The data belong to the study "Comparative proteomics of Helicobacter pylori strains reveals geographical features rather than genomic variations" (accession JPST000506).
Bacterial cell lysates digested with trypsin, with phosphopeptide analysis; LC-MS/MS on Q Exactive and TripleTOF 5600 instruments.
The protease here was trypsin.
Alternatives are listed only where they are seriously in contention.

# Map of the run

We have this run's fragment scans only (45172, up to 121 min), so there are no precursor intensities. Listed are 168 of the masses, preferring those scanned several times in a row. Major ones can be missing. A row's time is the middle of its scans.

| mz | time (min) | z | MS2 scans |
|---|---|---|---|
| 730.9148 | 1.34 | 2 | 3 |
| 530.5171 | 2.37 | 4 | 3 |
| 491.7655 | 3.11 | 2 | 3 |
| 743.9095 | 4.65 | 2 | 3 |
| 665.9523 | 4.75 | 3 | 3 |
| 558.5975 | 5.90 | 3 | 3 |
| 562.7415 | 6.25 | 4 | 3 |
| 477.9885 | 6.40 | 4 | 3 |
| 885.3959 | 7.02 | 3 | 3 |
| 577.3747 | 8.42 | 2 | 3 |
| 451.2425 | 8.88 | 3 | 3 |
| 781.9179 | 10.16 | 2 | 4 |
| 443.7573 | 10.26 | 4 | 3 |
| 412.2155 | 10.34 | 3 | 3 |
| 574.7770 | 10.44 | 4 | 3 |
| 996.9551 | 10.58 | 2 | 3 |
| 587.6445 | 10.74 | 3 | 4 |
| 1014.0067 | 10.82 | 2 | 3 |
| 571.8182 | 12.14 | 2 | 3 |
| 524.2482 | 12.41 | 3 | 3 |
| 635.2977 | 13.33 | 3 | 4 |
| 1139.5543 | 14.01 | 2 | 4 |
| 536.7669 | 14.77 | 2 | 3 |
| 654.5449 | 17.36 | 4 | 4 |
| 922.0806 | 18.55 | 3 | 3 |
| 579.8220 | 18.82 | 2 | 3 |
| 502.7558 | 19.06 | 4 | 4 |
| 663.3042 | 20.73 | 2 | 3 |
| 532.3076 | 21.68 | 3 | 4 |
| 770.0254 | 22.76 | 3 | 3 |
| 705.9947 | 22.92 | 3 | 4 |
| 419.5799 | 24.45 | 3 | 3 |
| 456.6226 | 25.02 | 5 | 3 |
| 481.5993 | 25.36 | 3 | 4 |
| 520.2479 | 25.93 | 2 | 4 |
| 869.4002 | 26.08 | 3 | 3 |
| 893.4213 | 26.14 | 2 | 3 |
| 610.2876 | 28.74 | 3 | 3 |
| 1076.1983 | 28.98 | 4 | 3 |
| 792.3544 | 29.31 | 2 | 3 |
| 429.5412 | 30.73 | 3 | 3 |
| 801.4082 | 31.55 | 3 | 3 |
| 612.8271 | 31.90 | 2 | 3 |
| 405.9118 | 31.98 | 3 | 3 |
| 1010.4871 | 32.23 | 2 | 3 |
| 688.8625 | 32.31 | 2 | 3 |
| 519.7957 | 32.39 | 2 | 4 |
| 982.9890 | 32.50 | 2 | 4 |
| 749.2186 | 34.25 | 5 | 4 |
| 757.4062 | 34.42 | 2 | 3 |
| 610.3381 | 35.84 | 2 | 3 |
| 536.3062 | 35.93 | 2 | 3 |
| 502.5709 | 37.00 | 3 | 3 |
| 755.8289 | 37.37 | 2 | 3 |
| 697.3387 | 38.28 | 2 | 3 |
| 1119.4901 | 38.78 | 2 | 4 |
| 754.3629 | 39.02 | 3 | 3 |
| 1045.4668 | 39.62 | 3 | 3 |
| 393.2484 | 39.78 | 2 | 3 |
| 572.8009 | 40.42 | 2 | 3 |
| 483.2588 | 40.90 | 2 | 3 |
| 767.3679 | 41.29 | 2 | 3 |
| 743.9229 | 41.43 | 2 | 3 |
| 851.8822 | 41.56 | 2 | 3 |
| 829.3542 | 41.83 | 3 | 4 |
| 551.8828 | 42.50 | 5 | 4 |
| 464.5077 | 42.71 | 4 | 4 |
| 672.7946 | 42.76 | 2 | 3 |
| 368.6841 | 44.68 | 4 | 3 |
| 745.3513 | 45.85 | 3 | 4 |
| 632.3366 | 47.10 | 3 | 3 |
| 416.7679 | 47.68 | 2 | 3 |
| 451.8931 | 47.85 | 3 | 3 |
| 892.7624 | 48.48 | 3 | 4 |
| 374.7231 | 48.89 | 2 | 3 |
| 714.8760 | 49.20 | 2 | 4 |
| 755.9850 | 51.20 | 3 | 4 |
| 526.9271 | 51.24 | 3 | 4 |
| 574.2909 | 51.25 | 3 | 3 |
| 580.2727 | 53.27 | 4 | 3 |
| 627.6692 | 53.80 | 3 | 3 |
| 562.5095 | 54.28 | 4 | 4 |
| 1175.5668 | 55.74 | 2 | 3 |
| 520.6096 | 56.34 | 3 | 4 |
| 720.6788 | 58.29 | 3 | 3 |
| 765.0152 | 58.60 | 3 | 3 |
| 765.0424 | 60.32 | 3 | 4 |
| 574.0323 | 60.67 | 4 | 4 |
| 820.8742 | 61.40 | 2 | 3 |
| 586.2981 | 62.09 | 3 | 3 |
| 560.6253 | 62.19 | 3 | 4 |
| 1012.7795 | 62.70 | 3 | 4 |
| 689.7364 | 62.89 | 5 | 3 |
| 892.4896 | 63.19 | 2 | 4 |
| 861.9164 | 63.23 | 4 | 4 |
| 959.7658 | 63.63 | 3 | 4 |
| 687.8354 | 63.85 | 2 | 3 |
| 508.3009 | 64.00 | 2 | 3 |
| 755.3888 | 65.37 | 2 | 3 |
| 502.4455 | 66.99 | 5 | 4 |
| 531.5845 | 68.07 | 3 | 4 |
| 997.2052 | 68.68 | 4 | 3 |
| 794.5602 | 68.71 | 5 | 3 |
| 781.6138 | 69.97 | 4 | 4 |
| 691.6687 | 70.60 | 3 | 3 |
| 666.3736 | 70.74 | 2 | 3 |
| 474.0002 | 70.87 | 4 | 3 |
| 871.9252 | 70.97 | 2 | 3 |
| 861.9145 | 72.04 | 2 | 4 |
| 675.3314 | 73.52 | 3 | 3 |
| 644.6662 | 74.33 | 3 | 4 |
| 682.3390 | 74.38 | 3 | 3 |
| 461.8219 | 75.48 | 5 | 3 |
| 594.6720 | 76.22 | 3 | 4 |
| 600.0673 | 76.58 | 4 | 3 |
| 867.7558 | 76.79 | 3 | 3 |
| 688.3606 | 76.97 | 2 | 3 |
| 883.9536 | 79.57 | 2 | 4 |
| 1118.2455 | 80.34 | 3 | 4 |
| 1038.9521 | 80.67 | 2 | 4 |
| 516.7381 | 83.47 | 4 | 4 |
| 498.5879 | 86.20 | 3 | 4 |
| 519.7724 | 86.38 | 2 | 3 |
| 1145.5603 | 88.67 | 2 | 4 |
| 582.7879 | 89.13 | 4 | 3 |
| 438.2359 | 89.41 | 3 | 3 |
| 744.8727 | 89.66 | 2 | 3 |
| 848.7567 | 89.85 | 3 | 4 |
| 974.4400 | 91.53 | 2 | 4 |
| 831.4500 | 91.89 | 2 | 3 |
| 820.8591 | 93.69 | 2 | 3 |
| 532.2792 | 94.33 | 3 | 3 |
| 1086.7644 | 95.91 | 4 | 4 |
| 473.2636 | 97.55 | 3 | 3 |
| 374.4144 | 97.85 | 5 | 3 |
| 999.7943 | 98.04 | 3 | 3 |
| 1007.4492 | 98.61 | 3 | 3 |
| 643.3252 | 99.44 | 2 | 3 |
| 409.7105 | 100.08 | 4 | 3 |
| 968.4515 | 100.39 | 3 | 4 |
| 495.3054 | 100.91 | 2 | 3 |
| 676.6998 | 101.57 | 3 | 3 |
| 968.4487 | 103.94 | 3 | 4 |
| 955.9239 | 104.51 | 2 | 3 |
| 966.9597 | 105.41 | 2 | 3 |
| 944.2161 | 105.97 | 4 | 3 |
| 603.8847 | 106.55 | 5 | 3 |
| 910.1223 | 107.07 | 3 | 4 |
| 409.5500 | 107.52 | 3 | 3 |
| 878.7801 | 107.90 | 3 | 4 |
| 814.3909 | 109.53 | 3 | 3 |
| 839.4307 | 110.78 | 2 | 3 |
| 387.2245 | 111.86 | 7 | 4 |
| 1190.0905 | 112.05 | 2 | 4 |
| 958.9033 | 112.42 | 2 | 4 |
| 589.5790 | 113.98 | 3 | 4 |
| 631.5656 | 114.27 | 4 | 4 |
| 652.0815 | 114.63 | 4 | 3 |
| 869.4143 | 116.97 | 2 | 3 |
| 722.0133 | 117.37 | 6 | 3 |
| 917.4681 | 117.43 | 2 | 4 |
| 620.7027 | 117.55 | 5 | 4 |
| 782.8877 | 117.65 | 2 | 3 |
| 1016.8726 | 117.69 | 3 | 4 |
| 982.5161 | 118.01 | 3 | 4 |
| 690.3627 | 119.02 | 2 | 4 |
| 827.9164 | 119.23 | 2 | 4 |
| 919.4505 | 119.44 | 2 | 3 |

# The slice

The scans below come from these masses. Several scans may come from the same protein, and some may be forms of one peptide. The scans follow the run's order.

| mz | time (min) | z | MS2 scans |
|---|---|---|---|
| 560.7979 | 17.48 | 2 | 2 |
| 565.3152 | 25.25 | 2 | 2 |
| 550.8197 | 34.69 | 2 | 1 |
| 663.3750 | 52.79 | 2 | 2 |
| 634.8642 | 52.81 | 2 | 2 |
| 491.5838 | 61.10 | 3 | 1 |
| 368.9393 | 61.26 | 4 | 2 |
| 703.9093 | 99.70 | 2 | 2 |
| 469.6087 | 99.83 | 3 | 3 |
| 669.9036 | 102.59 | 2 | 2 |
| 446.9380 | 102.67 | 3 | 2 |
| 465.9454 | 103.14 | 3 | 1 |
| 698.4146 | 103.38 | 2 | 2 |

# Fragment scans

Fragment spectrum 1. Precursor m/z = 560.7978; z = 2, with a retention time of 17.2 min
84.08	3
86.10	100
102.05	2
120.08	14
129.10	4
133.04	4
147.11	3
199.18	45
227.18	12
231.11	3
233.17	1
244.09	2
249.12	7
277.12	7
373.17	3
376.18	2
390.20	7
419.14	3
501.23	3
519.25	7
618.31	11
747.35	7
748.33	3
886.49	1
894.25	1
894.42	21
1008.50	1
Ion assignments:
| m/z | ion |
|---|---|
| 147.11 | y1 +K |
| 390.20 | y3 +NE |
| 519.25 | y4 +E |
| 618.31 | y5 +V |
| 747.35 | y6 +E |
| 894.42 | y7 +F |
| 227.18 | b2 +II |
| 129.10 | y1-H2O |
| 373.17 | y3-NH3 |
| 501.23 | y4-H2O |
| 199.18 | a2 |
| 244.09 | EN internal |
| 249.12 | FE-CO internal |
| 277.12 | FE internal |
| 376.18 | FEV internal |
| 84.08 | imm. K-NH3 |
| 86.10 | imm. L/I |
| 102.05 | imm. E |
| 120.08 | imm. F |
Ranking:
* IIFEVENEK - 99%
Protein: Cupin domain-containing protein (HK440_05115, A0AAE7AP77)

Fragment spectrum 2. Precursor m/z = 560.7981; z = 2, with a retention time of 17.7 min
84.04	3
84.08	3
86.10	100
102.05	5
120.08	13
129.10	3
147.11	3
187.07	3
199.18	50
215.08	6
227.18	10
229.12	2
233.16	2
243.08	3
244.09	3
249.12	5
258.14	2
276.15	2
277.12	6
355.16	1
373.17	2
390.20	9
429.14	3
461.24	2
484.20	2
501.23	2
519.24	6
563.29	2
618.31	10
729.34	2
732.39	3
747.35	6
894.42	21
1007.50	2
Same precursor as scan 1. Shared peaks include scan 1's b2, y1, y3, y4, y5, y6 and y7.
Ion assignments:
| m/z | ion |
|---|---|
| 147.11 | y1 +K |
| 276.15 | y2 +E |
| 390.20 | y3 +N |
| 519.24 | y4 +E |
| 618.31 | y5 +V |
| 747.35 | y6 +E |
| 894.42 | y7 +F |
| 1007.50 | y8 +I |
| 227.18 | b2 +II |
| 129.10 | y1-H2O |
| 258.14 | y2-H2O |
| 373.17 | y3-NH3 |
| 501.23 | y4-H2O |
| 729.34 | y6-H2O |
| 199.18 | a2 |
| 229.12 | EV internal |
| 244.09 | EN internal |
| 249.12 | FE-CO internal |
| 277.12 | FE internal |
| 84.04 | imm. E-H2O |
| 84.08 | imm. K-NH3 |
| 86.10 | imm. L/I |
| 102.05 | imm. E |
| 120.08 | imm. F |
Ranking:
* IIFEVENEK - 99%
Protein: Cupin domain-containing protein (HK440_05115, A0AAE7AP77)

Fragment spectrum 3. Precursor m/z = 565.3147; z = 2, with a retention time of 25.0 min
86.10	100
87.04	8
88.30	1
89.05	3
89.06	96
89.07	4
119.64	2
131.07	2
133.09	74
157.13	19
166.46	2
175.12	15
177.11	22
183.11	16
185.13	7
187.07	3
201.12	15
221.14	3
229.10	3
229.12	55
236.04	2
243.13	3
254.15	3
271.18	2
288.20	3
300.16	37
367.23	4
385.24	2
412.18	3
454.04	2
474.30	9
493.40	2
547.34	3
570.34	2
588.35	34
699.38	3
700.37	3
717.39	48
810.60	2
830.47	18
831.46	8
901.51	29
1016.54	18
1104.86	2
Ion assignments:
| m/z | ion |
|---|---|
| 175.12 | y1 +R |
| 288.20 | y2 +I |
| 474.30 | y4 +SV |
| 588.35 | y5 +N |
| 717.39 | y6 +E |
| 830.47 | y7 +L |
| 901.51 | y8 +A |
| 1016.54 | y9 +D |
| 229.12 | b2 +LD |
| 300.16 | b3 +A |
| 271.18 | y2-NH3 |
| 570.34 | y5-H2O |
| 699.38 | y6-H2O |
| 700.37 | y6-NH3 |
| 201.12 | a2 |
| 157.13 | AL-CO internal |
| 185.13 | AL internal |
| 187.07 | DA internal |
| 243.13 | LE internal |
| 86.10 | imm. L/I |
Ranking:
* LDALENSVIR - 99%
Protein: Cupin domain-containing protein (HK440_05115, A0AAE7AP77)

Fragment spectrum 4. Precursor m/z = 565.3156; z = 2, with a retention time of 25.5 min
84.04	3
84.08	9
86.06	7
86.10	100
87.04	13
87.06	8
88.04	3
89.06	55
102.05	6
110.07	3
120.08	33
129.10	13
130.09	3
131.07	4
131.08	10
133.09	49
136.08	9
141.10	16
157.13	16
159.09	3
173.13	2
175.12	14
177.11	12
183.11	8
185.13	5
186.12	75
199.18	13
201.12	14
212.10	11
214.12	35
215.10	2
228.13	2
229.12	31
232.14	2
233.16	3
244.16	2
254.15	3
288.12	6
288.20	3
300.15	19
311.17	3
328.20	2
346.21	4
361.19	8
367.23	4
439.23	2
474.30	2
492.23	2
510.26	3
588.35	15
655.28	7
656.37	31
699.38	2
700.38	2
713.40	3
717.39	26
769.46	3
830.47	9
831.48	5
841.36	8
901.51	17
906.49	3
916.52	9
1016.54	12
The same precursor as scan 3. Shared peaks include scan 3's y1, y2, y4, y5, y6, y7, y8 and y9.
Ion assignments:
| m/z | ion |
|---|---|
| 175.12 | y1 +R |
| 288.20 | y2 +I |
| 474.30 | y4 +SV |
| 588.35 | y5 +N |
| 717.39 | y6 +E |
| 830.47 | y7 +L |
| 901.51 | y8 +A |
| 1016.54 | y9 +D |
| 229.12 | b2 +LD |
| 300.15 | b3 +A |
| 699.38 | y6-H2O |
| 201.12 | a2 |
| 84.04 | imm. E-H2O |
| 86.10 | imm. L/I |
| 87.06 | imm. N |
| 88.04 | imm. D |
| 102.05 | imm. E |
Ranking:
* LDALENSVIR - 99%
Protein: Cupin domain-containing protein (HK440_05115, A0AAE7AP77)

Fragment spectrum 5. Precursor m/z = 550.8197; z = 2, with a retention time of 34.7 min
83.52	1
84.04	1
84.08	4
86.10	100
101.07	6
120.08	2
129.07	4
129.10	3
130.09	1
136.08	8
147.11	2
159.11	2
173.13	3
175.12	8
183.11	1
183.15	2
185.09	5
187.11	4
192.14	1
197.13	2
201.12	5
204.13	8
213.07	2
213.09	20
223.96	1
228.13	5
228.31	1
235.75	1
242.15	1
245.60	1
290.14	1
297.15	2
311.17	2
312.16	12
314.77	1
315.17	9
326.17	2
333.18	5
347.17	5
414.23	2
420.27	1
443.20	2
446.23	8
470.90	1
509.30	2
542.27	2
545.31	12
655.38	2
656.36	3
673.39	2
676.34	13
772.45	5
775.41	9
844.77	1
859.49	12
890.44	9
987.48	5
Ion assignments:
| m/z | ion |
|---|---|
| 147.11 | y1 +K |
| 204.13 | y2 +G |
| 333.18 | y3 +E |
| 673.39 | y6 +QVL |
| 772.45 | y7 +V |
| 859.49 | y8 +S |
| 129.07 | b2 +GA |
| 242.15 | b3 +I |
| 655.38 | b7 |
| 129.10 | y1-H2O |
| 130.09 | y1-NH3 |
| 187.11 | y2-NH3 |
| 315.17 | y3-H2O |
| 656.36 | y6-NH3 |
| 311.17 | b4-H2O |
| 101.07 | a2 |
| 173.13 | IS-CO internal |
| 183.11 | IS-H2O internal |
| 201.12 | IS internal |
| 228.13 | VQ internal |
| 414.23 | SVQV internal |
| 84.04 | imm. E-H2O |
| 84.08 | imm. K-NH3 |
| 86.10 | imm. L/I |
Ranking:
* GAISVQVLEGK - 99%
Protein: Cupin domain-containing protein (HK440_05115, A0AAE7AP77)

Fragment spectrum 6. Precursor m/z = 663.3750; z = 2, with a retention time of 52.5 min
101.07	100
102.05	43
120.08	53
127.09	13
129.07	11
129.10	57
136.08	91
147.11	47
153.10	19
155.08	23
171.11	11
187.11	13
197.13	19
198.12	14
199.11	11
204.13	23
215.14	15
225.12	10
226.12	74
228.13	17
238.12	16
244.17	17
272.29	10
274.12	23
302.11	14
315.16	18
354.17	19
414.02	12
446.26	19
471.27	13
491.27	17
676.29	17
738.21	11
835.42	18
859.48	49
Compared with scan 5, this peptide measures about 225.11 Da heavier. Recurring here: scan 5's y1, y2 and y8. Shifted by that mass: scan 5's b2 to 354.17 (b4 here).
Ion assignments:
| m/z | ion |
|---|---|
| 147.11 | y1 +K |
| 204.13 | y2 +G |
| 446.26 | y4 +LE |
| 859.48 | y8 |
| 129.07 | b1 +[+57.0215]-A |
| 226.12 | b2 +P |
| 354.17 | b4 +GA |
| 129.10 | y1-H2O |
| 187.11 | y2-NH3 |
| 315.16 | y3-H2O |
| 101.07 | a1 |
| 198.12 | a2 |
| 127.09 | PG-CO internal |
| 155.08 | PG internal |
| 228.13 | VQ internal |
| 102.05 | imm. E |
Ranking:
* [+57.0215]-APGAISVQVLEGK - 80%
Protein: Cupin domain-containing protein (HK440_05115, A0AAE7AP77), if the peptide is right

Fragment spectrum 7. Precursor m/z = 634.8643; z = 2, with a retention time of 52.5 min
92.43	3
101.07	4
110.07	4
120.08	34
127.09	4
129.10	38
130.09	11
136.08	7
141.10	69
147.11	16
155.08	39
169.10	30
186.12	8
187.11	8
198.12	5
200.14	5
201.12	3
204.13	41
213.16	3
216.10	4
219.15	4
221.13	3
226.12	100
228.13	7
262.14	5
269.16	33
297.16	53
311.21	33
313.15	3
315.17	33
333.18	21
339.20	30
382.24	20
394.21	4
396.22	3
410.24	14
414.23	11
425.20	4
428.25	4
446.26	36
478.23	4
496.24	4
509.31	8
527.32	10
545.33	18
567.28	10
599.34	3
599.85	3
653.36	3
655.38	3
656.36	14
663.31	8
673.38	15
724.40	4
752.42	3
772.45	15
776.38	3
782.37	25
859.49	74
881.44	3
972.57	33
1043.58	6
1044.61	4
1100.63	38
Against scan 5, this peptide measures about 168.09 Da heavier. The peaks in common include scan 5's y1, y2, y3, y6, y7 and y8. Shifted by that mass: that scan's b2 to 297.16 (b4 here), b3 to 410.24 (b5 here).
Ion assignments:
| m/z | ion |
|---|---|
| 147.11 | y1 +K |
| 204.13 | y2 +G |
| 333.18 | y3 +E |
| 446.26 | y4 +L |
| 545.33 | y5 +V |
| 673.38 | y6 +Q |
| 772.45 | y7 +V |
| 859.49 | y8 +S |
| 972.57 | y9 +I |
| 1100.63 | y11 +GA |
| 599.34 | y12 2+ +P |
| 169.10 | b2 +AP |
| 226.12 | b3 +G |
| 297.16 | b4 +A |
| 410.24 | b5 +I |
| 724.40 | b8 +SVQ |
| 129.10 | y1-H2O |
| 130.09 | y1-NH3 |
| 186.12 | y2-H2O |
| 187.11 | y2-NH3 |
| 315.17 | y3-H2O |
| 428.25 | y4-H2O |
| 527.32 | y5-H2O |
| 655.38 | y6-H2O |
| 656.36 | y6-NH3 |
| 141.10 | a2 |
| 198.12 | a3 |
| 269.16 | a4 |
| 382.24 | a5 |
| 127.09 | PG-CO internal |
| 155.08 | PG internal |
| 201.12 | IS internal |
| 213.16 | VL internal |
| 228.13 | VQ internal |
| 339.20 | PGAI internal |
| 414.23 | SVQV internal |
| 101.07 | imm. Q |
Ranking:
* APGAISVQVLEGK - 99%
Protein: Cupin domain-containing protein (HK440_05115, A0AAE7AP77)
Apparently also in the isolation window: AKYDANITFVSQAAYDK (3+, m/z 635.65): b2 200.14, y2 262.14, y3 425.20, b4 478.23, y4 496.24, y5 567.28, b6 663.31, y7 782.37, y8 881.44

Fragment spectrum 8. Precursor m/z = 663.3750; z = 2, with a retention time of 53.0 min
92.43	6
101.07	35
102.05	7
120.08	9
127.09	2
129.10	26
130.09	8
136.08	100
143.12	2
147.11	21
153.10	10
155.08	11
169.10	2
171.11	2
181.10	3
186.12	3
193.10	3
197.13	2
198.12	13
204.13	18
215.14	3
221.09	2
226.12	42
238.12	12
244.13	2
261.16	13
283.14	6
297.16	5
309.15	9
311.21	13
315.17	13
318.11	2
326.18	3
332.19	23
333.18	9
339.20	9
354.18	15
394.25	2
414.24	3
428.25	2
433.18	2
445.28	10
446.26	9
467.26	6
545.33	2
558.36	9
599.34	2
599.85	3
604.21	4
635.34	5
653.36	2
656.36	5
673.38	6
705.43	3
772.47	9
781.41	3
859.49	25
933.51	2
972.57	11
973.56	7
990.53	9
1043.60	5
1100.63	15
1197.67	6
Compared with scan 7, the neutral mass is about 57.02 Da heavier. The peaks in common include that scan's y4, y5, y6, y7, y8, y9, y11 and y12 2+. Moved by the same mass: scan 7's b2 to 226.12, b3 to 283.14, b4 to 354.18, b5 to 467.26, b8 to 781.41.
Ion assignments:
| m/z | ion |
|---|---|
| 147.11 | y1 +K |
| 204.13 | y2 +G |
| 333.18 | y3 +E |
| 446.26 | y4 +L |
| 545.33 | y5 +V |
| 673.38 | y6 +Q |
| 772.47 | y7 +V |
| 859.49 | y8 +S |
| 972.57 | y9 +I |
| 1043.60 | y10 +A |
| 1100.63 | y11 +G |
| 1197.67 | y12 +P |
| 599.34 | y12 2+ |
| 226.12 | b2 +[+57.0215]-AP |
| 283.14 | b3 +G |
| 354.18 | b4 +A |
| 467.26 | b5 +I |
| 653.36 | b7 +SV |
| 781.41 | b8 +Q |
| 129.10 | y1-H2O |
| 130.09 | y1-NH3 |
| 186.12 | y2-H2O |
| 315.17 | y3-H2O |
| 428.25 | y4-H2O |
| 656.36 | y6-NH3 |
| 635.34 | b7-H2O |
| 101.07 | a1 |
| 198.12 | a2 |
| 326.18 | a4 |
| 127.09 | PG-CO internal |
| 155.08 | PG internal |
| 339.20 | PGAI internal |
| 414.24 | SVQV internal |
| 102.05 | imm. E |
Ranking:
* [+57.0215]-APGAISVQVLEGK - 85%
Protein: Cupin domain-containing protein (HK440_05115, A0AAE7AP77)

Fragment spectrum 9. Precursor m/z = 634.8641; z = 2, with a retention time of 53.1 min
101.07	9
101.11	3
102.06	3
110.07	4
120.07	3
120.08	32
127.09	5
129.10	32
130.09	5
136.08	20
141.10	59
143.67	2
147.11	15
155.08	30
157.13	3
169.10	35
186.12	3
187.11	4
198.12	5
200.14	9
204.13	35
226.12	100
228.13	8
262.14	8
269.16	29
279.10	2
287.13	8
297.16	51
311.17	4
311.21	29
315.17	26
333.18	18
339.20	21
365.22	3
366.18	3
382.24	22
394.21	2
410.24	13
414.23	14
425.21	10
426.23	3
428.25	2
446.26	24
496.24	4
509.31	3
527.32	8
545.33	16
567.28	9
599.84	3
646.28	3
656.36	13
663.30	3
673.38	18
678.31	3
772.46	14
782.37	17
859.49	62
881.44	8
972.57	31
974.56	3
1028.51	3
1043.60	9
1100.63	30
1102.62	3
Same precursor as scan 7. Recurring here: that scan's y3, y4, y5, y6, y7, y8, y9 and y11.
Ion assignments:
| m/z | ion |
|---|---|
| 147.11 | y1 +K |
| 204.13 | y2 +G |
| 333.18 | y3 +E |
| 446.26 | y4 +L |
| 545.33 | y5 +V |
| 673.38 | y6 +Q |
| 772.46 | y7 +V |
| 859.49 | y8 +S |
| 972.57 | y9 +I |
| 1043.60 | y10 +A |
| 1100.63 | y11 +G |
| 169.10 | b2 +AP |
| 226.12 | b3 +G |
| 297.16 | b4 +A |
| 410.24 | b5 +I |
| 129.10 | y1-H2O |
| 130.09 | y1-NH3 |
| 186.12 | y2-H2O |
| 187.11 | y2-NH3 |
| 315.17 | y3-H2O |
| 428.25 | y4-H2O |
| 527.32 | y5-H2O |
| 656.36 | y6-NH3 |
| 141.10 | a2 |
| 198.12 | a3 |
| 269.16 | a4 |
| 382.24 | a5 |
| 127.09 | PG-CO internal |
| 155.08 | PG internal |
| 228.13 | VQ internal |
| 339.20 | PGAI internal |
| 414.23 | SVQV internal |
| 426.23 | PGAIS internal |
| 101.07 | imm. Q |
| 101.11 | imm. K |
| 102.06 | imm. E |
Ranking:
* APGAISVQVLEGK - 99%
Protein: Cupin domain-containing protein (HK440_05115, A0AAE7AP77)
Apparently also in the isolation window: AKYDANITFVSQAAYDK (3+, m/z 635.65): b2 200.14, y2 262.14, y3 425.21, y4 496.24, y5 567.28, b6 663.30, y7 782.37, y8 881.44

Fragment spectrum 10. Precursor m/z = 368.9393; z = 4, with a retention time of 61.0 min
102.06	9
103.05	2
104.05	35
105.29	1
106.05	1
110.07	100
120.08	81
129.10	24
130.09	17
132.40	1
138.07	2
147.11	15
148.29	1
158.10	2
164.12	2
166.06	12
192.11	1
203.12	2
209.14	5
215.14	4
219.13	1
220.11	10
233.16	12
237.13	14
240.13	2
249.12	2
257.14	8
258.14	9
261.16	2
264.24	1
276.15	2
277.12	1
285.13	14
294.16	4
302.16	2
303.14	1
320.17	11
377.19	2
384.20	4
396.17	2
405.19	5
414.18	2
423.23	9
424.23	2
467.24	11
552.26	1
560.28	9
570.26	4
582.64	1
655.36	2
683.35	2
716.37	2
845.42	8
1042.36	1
Ion assignments:
| m/z | ion |
|---|---|
| 147.11 | y1 +K |
| 276.15 | y2 +E |
| 423.23 | y3 +F |
| 560.28 | y4 +H |
| 716.37 | y6 +GV |
| 845.42 | y7 +E |
| 320.17 | y8 3+ +L |
| 129.10 | y1-H2O |
| 130.09 | y1-NH3 |
| 258.14 | y2-H2O |
| 249.12 | b4-H2O 2+ |
| 203.12 | a2 |
| 209.14 | VH-CO internal |
| 233.16 | FL-CO internal |
| 237.13 | VH internal |
| 257.14 | HF-CO internal |
| 261.16 | FL internal |
| 277.12 | FE internal |
| 285.13 | HF internal |
| 294.16 | GVH internal |
| 384.20 | VHF internal |
| 396.17 | HFE-H2O internal |
| 414.18 | HFE internal |
| 102.06 | imm. E |
| 104.05 | imm. M |
| 110.07 | imm. H |
| 120.08 | imm. F |
Ranking:
* MVHFLEGVHFEK - 99%
Protein: a variant or close relative of Cupin domain-containing protein (HK440_05115, A0AAE7AP77)

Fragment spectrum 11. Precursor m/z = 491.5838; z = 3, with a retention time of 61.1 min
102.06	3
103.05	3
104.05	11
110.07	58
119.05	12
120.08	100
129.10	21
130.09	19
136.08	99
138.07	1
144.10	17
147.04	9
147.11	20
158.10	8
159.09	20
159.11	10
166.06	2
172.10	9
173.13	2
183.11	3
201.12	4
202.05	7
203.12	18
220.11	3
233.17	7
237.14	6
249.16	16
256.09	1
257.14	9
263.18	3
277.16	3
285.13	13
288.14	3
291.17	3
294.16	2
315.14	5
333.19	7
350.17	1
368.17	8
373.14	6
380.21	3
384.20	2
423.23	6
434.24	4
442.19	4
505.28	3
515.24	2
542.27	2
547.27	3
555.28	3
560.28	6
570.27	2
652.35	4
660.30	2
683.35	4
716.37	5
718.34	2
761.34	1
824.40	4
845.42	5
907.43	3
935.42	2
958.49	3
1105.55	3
Same neutral mass as scan 10, at another charge and at about the same time. Shared peaks include that scan's y1, y3, y4, y6 and y7.
Ion assignments:
| m/z | ion |
|---|---|
| 147.11 | y1 +K |
| 423.23 | y3 +FE |
| 560.28 | y4 +H |
| 716.37 | y6 +GV |
| 845.42 | y7 +E |
| 958.49 | y8 +L |
| 1105.55 | y9 +F |
| 368.17 | b3 +MVH |
| 515.24 | b4 +F |
| 129.10 | y1-H2O |
| 130.09 | y1-NH3 |
| 542.27 | y4-H2O |
| 350.17 | b3-H2O |
| 203.12 | a2 |
| 237.14 | VH internal |
| 257.14 | HF-CO internal |
| 285.13 | HF internal |
| 294.16 | GVH internal |
| 384.20 | VHF internal |
| 102.06 | imm. E |
| 104.05 | imm. M |
| 110.07 | imm. H |
| 120.08 | imm. F |
Ranking:
* MVHFLEGVHFEK - 99%
Protein: a variant or close relative of Cupin domain-containing protein (HK440_05115, A0AAE7AP77)

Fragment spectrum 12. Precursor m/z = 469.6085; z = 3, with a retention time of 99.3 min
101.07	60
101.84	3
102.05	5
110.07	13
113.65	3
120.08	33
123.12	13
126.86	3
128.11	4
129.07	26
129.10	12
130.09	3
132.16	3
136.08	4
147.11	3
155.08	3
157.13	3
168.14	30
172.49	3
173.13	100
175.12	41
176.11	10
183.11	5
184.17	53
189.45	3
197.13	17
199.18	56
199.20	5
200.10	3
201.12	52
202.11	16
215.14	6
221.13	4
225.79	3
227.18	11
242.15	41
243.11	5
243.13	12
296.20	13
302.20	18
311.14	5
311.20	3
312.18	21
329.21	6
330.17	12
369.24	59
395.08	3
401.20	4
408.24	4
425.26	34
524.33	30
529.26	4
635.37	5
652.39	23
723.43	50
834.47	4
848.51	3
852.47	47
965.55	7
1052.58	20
Ion assignments:
| m/z | ion |
|---|---|
| 175.12 | y1 +R |
| 312.18 | y2 +H |
| 425.26 | y3 +L |
| 524.33 | y4 +V |
| 652.39 | y5 +Q |
| 723.43 | y6 +A |
| 852.47 | y7 +E |
| 965.55 | y8 +L |
| 1052.58 | y9 +S |
| 129.07 | b2 +GA |
| 242.15 | b3 +L |
| 408.24 | y3-NH3 |
| 834.47 | y7-H2O |
| 101.07 | a2 |
| 173.13 | IS-CO internal |
| 183.11 | IS-H2O internal |
| 199.18 | LI-CO internal |
| 200.10 | AQ internal |
| 201.12 | IS internal |
| 215.14 | LE-CO internal |
| 227.18 | LI internal |
| 243.13 | LE internal |
| 330.17 | SLE internal |
| 102.05 | imm. E |
| 110.07 | imm. H |
Ranking:
* GALISLEAQVLHR - 99%
Protein: Cupin domain-containing protein (HK440_05115, A0AAE7AP77)

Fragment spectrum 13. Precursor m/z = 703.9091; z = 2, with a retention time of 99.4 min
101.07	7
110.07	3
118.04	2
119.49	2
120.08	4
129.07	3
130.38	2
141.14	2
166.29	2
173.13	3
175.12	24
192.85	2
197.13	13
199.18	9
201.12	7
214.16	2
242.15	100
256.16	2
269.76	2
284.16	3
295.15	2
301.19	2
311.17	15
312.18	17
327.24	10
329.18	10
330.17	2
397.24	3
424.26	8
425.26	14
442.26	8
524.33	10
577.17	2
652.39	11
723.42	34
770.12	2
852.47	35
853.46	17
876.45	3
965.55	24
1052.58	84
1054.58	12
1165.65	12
The same neutral mass as scan 12, at another charge and at about the same time. The peaks in common include that scan's y2, y3, y4, y5, y6, y7, y8 and y9.
Ion assignments:
| m/z | ion |
|---|---|
| 175.12 | y1 +R |
| 312.18 | y2 +H |
| 425.26 | y3 +L |
| 524.33 | y4 +V |
| 652.39 | y5 +Q |
| 723.42 | y6 +A |
| 852.47 | y7 +E |
| 965.55 | y8 +L |
| 1052.58 | y9 +S |
| 1165.65 | y10 +I |
| 129.07 | b2 +GA |
| 242.15 | b3 +L |
| 442.26 | b5 +IS |
| 295.15 | y2-NH3 |
| 424.26 | b5-H2O |
| 101.07 | a2 |
| 214.16 | a3 |
| 173.13 | IS-CO internal |
| 201.12 | IS internal |
| 330.17 | SLE internal |
| 110.07 | imm. H |
Ranking:
* GALISLEAQVLHR - 99%
Protein: Cupin domain-containing protein (HK440_05115, A0AAE7AP77)

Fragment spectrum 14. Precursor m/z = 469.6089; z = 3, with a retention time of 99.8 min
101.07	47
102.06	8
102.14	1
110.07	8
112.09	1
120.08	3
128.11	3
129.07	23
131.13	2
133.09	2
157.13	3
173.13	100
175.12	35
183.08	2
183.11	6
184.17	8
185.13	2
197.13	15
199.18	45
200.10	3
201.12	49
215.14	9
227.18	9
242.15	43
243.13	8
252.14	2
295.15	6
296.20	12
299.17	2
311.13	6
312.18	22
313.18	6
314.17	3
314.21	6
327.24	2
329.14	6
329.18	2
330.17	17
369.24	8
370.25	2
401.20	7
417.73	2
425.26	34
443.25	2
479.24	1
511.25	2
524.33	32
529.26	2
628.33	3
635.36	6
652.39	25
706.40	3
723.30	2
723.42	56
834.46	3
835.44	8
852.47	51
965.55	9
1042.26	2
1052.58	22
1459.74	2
The same precursor as scan 12. Shared peaks include that scan's y2, y3, y4, y5, y6, y7, y8 and y9.
Ion assignments:
| m/z | ion |
|---|---|
| 175.12 | y1 +R |
| 312.18 | y2 +H |
| 425.26 | y3 +L |
| 524.33 | y4 +V |
| 652.39 | y5 +Q |
| 723.42 | y6 +A |
| 852.47 | y7 +E |
| 965.55 | y8 +L |
| 1052.58 | y9 +S |
| 129.07 | b2 +GA |
| 242.15 | b3 +L |
| 295.15 | y2-NH3 |
| 635.36 | y5-NH3 |
| 706.40 | y6-NH3 |
| 834.46 | y7-H2O |
| 835.44 | y7-NH3 |
| 417.73 | y7-H2O 2+ |
| 101.07 | a2 |
| 157.13 | AL-CO internal |
| 173.13 | IS-CO internal |
| 183.11 | IS-H2O internal |
| 185.13 | AL internal |
| 199.18 | LI-CO internal |
| 200.10 | AQ internal |
| 201.12 | IS internal |
| 215.14 | LE-CO internal |
| 227.18 | LI internal |
| 243.13 | LE internal |
| 296.20 | LIS-H2O internal |
| 299.17 | AQV internal |
| 311.13 | EAQ-H2O internal |
| 314.17 | LEA internal |
| 314.21 | LIS internal |
| 329.14 | EAQ internal |
| 330.17 | SLE internal |
| 401.20 | SLEA internal |
| 443.25 | ISLE internal |
| 102.06 | imm. E |
| 110.07 | imm. H |
| 112.09 | imm. R-NH3 |
Ranking:
* GALISLEAQVLHR - 99%
Protein: Cupin domain-containing protein (HK440_05115, A0AAE7AP77)

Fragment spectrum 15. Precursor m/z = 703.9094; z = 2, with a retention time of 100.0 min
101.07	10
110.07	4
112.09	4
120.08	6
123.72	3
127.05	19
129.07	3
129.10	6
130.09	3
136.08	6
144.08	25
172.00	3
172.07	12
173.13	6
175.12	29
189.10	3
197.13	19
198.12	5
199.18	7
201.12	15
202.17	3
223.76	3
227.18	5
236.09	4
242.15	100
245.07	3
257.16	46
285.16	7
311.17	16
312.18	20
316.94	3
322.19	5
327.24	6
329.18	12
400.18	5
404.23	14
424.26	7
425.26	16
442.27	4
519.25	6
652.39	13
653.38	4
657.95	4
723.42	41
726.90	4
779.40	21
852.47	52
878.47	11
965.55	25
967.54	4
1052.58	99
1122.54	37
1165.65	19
Same neutral mass as scan 12, in a different charge state. Shared peaks include scan 12's y1, y2, y3, y5, y6, y7, y8 and y9.
Ion assignments:
| m/z | ion |
|---|---|
| 175.12 | y1 +R |
| 312.18 | y2 +H |
| 425.26 | y3 +L |
| 652.39 | y5 +QV |
| 723.42 | y6 +A |
| 852.47 | y7 +E |
| 965.55 | y8 +L |
| 1052.58 | y9 +S |
| 129.07 | b2 +GA |
| 242.15 | b3 +L |
| 442.27 | b5 +IS |
| 424.26 | b5-H2O |
| 101.07 | a2 |
| 173.13 | IS-CO internal |
| 199.18 | LI-CO internal |
| 201.12 | IS internal |
| 227.18 | LI internal |
| 110.07 | imm. H |
| 112.09 | imm. R-NH3 |
Ranking:
* GALISLEAQVLHR - 99%
Protein: Cupin domain-containing protein (HK440_05115, A0AAE7AP77)

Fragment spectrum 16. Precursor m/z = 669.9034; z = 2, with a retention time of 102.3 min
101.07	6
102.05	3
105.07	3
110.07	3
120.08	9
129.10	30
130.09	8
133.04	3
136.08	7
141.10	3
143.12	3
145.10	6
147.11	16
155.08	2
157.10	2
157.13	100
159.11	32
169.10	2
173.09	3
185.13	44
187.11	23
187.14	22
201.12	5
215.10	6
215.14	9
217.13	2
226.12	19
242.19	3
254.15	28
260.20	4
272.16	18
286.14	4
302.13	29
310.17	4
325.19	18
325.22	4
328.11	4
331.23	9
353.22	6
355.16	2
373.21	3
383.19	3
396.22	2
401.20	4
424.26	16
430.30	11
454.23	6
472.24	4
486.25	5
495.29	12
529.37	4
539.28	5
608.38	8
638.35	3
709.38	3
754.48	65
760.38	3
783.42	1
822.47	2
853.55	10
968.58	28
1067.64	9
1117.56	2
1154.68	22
Ion assignments:
| m/z | ion |
|---|---|
| 147.11 | y1 +K |
| 260.20 | y2 +L |
| 331.23 | y3 +A |
| 430.30 | y4 +V |
| 529.37 | y5 +V |
| 754.48 | y7 +PQ |
| 853.55 | y8 +V |
| 968.58 | y9 +D |
| 1067.64 | y10 +V |
| 1154.68 | y11 +S |
| 185.13 | b2 +AI |
| 272.16 | b3 +S |
| 486.25 | b5 +VD |
| 129.10 | y1-H2O |
| 130.09 | y1-NH3 |
| 242.19 | y2-H2O |
| 254.15 | b3-H2O |
| 353.22 | b4-H2O |
| 157.13 | a2 |
| 159.11 | SV-CO internal |
| 169.10 | SV-H2O internal |
| 187.11 | SV internal |
| 201.12 | IS internal |
| 215.10 | VD internal |
| 226.12 | PQ internal |
| 302.13 | SVD internal |
| 325.19 | VPQ internal |
| 401.20 | SVDV internal |
| 424.26 | VPQV internal |
| 495.29 | PQVVA internal |
| 608.38 | PQVVAL internal |
| 101.07 | imm. Q |
Ranking:
* AISVDVPQVVALK - 99%
Protein: Elongation factor P (efp, P56004)

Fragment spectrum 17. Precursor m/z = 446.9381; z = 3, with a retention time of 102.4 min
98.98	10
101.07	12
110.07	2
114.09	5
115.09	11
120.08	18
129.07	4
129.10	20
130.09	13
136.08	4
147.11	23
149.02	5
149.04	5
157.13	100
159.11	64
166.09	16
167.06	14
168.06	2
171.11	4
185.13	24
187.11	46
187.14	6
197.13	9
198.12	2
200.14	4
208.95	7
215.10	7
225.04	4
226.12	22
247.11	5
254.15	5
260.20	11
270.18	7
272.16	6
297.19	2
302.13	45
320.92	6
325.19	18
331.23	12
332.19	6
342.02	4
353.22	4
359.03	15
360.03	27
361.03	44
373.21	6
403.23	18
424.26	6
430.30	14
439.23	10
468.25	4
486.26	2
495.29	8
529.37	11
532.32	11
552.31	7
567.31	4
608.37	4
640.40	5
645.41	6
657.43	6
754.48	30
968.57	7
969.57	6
Same neutral mass as scan 16, at another charge and at about the same time. Shared peaks include scan 16's b5, y1, y2, y3, y4, y5, y7 and y9.
Ion assignments:
| m/z | ion |
|---|---|
| 147.11 | y1 +K |
| 260.20 | y2 +L |
| 331.23 | y3 +A |
| 430.30 | y4 +V |
| 529.37 | y5 +V |
| 657.43 | y6 +Q |
| 754.48 | y7 +P |
| 968.57 | y9 +DV |
| 185.13 | b2 +AI |
| 272.16 | b3 +S |
| 486.26 | b5 +VD |
| 129.10 | y1-H2O |
| 130.09 | y1-NH3 |
| 640.40 | y6-NH3 |
| 254.15 | b3-H2O |
| 353.22 | b4-H2O |
| 468.25 | b5-H2O |
| 567.31 | b6-H2O |
| 157.13 | a2 |
| 270.18 | VVA internal |
| 302.13 | SVD internal |
| 325.19 | VPQ internal |
| 424.26 | VPQV internal |
| 495.29 | PQVVA internal |
| 101.07 | imm. Q |
Ranking:
* AISVDVPQVVALK - 99%
Protein: Elongation factor P (efp, P56004)

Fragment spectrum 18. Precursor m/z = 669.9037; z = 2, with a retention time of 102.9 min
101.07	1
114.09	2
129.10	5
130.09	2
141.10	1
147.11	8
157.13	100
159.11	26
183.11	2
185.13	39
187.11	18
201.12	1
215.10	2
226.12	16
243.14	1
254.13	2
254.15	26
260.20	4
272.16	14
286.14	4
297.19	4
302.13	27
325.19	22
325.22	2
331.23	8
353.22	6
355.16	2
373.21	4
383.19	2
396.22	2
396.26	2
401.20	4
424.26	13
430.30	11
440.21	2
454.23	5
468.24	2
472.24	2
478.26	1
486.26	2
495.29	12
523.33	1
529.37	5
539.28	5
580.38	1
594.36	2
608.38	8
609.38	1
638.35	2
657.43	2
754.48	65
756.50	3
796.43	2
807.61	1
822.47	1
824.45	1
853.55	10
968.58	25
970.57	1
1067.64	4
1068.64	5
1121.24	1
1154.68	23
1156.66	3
The same neutral mass as scan 17, in a different charge state and at about the same time. The peaks in common include scan 17's y1, y2, y3, y4, y5, y6, y7 and y9.
Ion assignments:
| m/z | ion |
|---|---|
| 147.11 | y1 +K |
| 260.20 | y2 +L |
| 331.23 | y3 +A |
| 430.30 | y4 +V |
| 529.37 | y5 +V |
| 657.43 | y6 +Q |
| 754.48 | y7 +P |
| 853.55 | y8 +V |
| 968.58 | y9 +D |
| 1067.64 | y10 +V |
| 1154.68 | y11 +S |
| 185.13 | b2 +AI |
| 272.16 | b3 +S |
| 486.26 | b5 +VD |
| 129.10 | y1-H2O |
| 130.09 | y1-NH3 |
| 254.15 | b3-H2O |
| 353.22 | b4-H2O |
| 468.24 | b5-H2O |
| 157.13 | a2 |
| 159.11 | SV-CO internal |
| 183.11 | IS-H2O internal |
| 187.11 | SV internal |
| 201.12 | IS internal |
| 215.10 | VD internal |
| 226.12 | PQ internal |
| 302.13 | SVD internal |
| 325.19 | VPQ internal |
| 401.20 | SVDV internal |
| 424.26 | VPQV internal |
| 440.21 | DVPQ internal |
| 495.29 | PQVVA internal |
| 101.07 | imm. Q |
Ranking:
* AISVDVPQVVALK - 99%
Protein: Elongation factor P (efp, P56004)

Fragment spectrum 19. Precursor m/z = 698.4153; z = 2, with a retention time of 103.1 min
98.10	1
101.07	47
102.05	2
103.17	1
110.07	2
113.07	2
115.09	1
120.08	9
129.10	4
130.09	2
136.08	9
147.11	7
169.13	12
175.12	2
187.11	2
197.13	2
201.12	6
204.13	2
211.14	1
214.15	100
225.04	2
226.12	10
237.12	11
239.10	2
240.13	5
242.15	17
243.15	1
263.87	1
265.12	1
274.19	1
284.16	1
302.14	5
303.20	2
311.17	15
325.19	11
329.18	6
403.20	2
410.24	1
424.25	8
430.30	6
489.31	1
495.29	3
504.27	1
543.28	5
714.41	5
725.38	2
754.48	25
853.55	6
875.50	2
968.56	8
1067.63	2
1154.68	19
Against scan 18, this peptide measures about 57.02 Da heavier. Shared peaks include that scan's y1, y4, y7, y8, y10 and y11. Moved by the same mass: scan 18's b2 to 242.15, b3 to 329.18, b5 to 543.28.
Ion assignments:
| m/z | ion |
|---|---|
| 147.11 | y1 +K |
| 430.30 | y4 +VAL |
| 754.48 | y7 +PQV |
| 853.55 | y8 +V |
| 1067.63 | y10 +VD |
| 1154.68 | y11 +S |
| 242.15 | b2 +[+57.0215]-AI |
| 329.18 | b3 +S |
| 543.28 | b5 +VD |
| 129.10 | y1-H2O |
| 130.09 | y1-NH3 |
| 311.17 | b3-H2O |
| 410.24 | b4-H2O |
| 101.07 | a1 |
| 214.15 | a2 |
| 169.13 | VP-CO internal |
| 187.11 | SV internal |
| 197.13 | VP internal |
| 201.12 | IS internal |
| 226.12 | PQ internal |
| 302.14 | SVD internal |
| 325.19 | VPQ internal |
| 424.25 | VPQV internal |
| 495.29 | PQVVA internal |
Ranking:
* [+57.0215]-AISVDVPQVVALK - 70%
Protein: Elongation factor P (efp, P56004), if the peptide is right

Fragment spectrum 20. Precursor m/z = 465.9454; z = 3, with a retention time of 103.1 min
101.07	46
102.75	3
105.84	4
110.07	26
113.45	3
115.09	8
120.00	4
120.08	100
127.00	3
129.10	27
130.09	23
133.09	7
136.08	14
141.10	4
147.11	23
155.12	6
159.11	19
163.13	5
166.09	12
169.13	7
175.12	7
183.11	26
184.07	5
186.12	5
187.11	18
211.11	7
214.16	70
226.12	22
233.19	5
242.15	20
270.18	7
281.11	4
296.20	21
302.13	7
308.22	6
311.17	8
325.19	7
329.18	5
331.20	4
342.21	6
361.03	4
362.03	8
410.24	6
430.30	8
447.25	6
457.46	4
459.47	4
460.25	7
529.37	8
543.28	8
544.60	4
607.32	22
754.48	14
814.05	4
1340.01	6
Against scan 18, the neutral mass is about 57.02 Da heavier. Shared peaks include scan 18's y1, y4, y5 and y7. Moved by the same mass: scan 18's b2 to 242.15, b3 to 329.18, b5 to 543.28.
Ion assignments:
| m/z | ion |
|---|---|
| 147.11 | y1 +K |
| 430.30 | y4 +VAL |
| 529.37 | y5 +V |
| 754.48 | y7 +PQ |
| 242.15 | b2 +[+57.0215]-AI |
| 329.18 | b3 +S |
| 543.28 | b5 +VD |
| 129.10 | y1-H2O |
| 130.09 | y1-NH3 |
| 311.17 | b3-H2O |
| 410.24 | b4-H2O |
| 101.07 | a1 |
| 214.16 | a2 |
| 270.18 | VVA internal |
| 302.13 | SVD internal |
| 325.19 | VPQ internal |
Ranking:
* [+57.0215]-AISVDVPQVVALK - 70%
Protein: Elongation factor P (efp, P56004), if the peptide is right

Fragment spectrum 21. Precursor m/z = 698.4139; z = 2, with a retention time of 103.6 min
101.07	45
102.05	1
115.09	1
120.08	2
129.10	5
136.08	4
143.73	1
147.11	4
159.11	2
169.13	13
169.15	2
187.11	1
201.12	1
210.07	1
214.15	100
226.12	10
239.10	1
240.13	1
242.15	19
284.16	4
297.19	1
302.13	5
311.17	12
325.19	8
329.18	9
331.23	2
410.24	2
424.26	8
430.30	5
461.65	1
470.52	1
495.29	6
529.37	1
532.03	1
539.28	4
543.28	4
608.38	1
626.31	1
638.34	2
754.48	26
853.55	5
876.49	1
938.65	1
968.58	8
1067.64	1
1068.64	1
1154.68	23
Against scan 18, this peptide measures about 57.02 Da heavier. The peaks in common include that scan's y3, y4, y5, y7, y8, y9, y10 and y11. Moved by the same mass: that scan's b2 to 242.15, b3 to 329.18, b5 to 543.28.
Ion assignments:
| m/z | ion |
|---|---|
| 147.11 | y1 +K |
| 331.23 | y3 +AL |
| 430.30 | y4 +V |
| 529.37 | y5 +V |
| 754.48 | y7 +PQ |
| 853.55 | y8 +V |
| 968.58 | y9 +D |
| 1067.64 | y10 +V |
| 1154.68 | y11 +S |
| 242.15 | b2 +[+57.0215]-AI |
| 329.18 | b3 +S |
| 543.28 | b5 +VD |
| 129.10 | y1-H2O |
| 311.17 | b3-H2O |
| 410.24 | b4-H2O |
| 101.07 | a1 |
| 214.15 | a2 |
| 159.11 | SV-CO internal |
| 187.11 | SV internal |
| 201.12 | IS internal |
| 226.12 | PQ internal |
| 302.13 | SVD internal |
| 325.19 | VPQ internal |
| 424.26 | VPQV internal |
| 495.29 | PQVVA internal |
| 608.38 | PQVVAL internal |
| 1068.64 | y10 iso1 |
Ranking:
* [+57.0215]-AISVDVPQVVALK - 70%
Protein: Elongation factor P (efp, P56004), if the peptide is right

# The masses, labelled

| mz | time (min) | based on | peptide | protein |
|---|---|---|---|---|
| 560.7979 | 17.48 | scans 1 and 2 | IIFEVENEK | Cupin domain-containing protein (A0AAE7AP77) |
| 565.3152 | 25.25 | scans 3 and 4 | LDALENSVIR | Cupin domain-containing protein (A0AAE7AP77) |
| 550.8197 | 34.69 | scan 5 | GAISVQVLEGK | Cupin domain-containing protein (A0AAE7AP77) |
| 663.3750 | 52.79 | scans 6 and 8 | [+57.0215]-APGAISVQVLEGK | Cupin domain-containing protein (A0AAE7AP77) |
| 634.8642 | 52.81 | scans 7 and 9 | APGAISVQVLEGK | Cupin domain-containing protein (A0AAE7AP77) |
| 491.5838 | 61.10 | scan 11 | MVHFLEGVHFEK | a variant or close relative of Cupin domain-containing protein (A0AAE7AP77) |
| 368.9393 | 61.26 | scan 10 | MVHFLEGVHFEK | a variant or close relative of Cupin domain-containing protein (A0AAE7AP77) |
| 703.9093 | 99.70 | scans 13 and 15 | GALISLEAQVLHR | Cupin domain-containing protein (A0AAE7AP77) |
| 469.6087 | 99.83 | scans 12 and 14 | GALISLEAQVLHR | Cupin domain-containing protein (A0AAE7AP77) |
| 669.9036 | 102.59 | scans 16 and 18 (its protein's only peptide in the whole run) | AISVDVPQVVALK | efp (rests on one peptide) |
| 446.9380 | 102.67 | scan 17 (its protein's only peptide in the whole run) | AISVDVPQVVALK | efp (rests on one peptide) |
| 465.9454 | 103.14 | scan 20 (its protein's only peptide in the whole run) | [+57.0215]-AISVDVPQVVALK (uncertain) | efp, if the peptide is right (rests on one peptide) |
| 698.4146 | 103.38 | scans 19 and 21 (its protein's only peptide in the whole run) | [+57.0215]-AISVDVPQVVALK (uncertain) | efp, if the peptide is right (rests on one peptide) |

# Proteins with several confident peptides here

- Scans 1, 2, 3, 4, 5, 7, 8, 9, 10, 11, 12, 13, 14 and 15: 6 peptides of Cupin domain-containing protein (HK440_05115, A0AAE7AP77) or of its close relatives. Scan 6 may belong here too.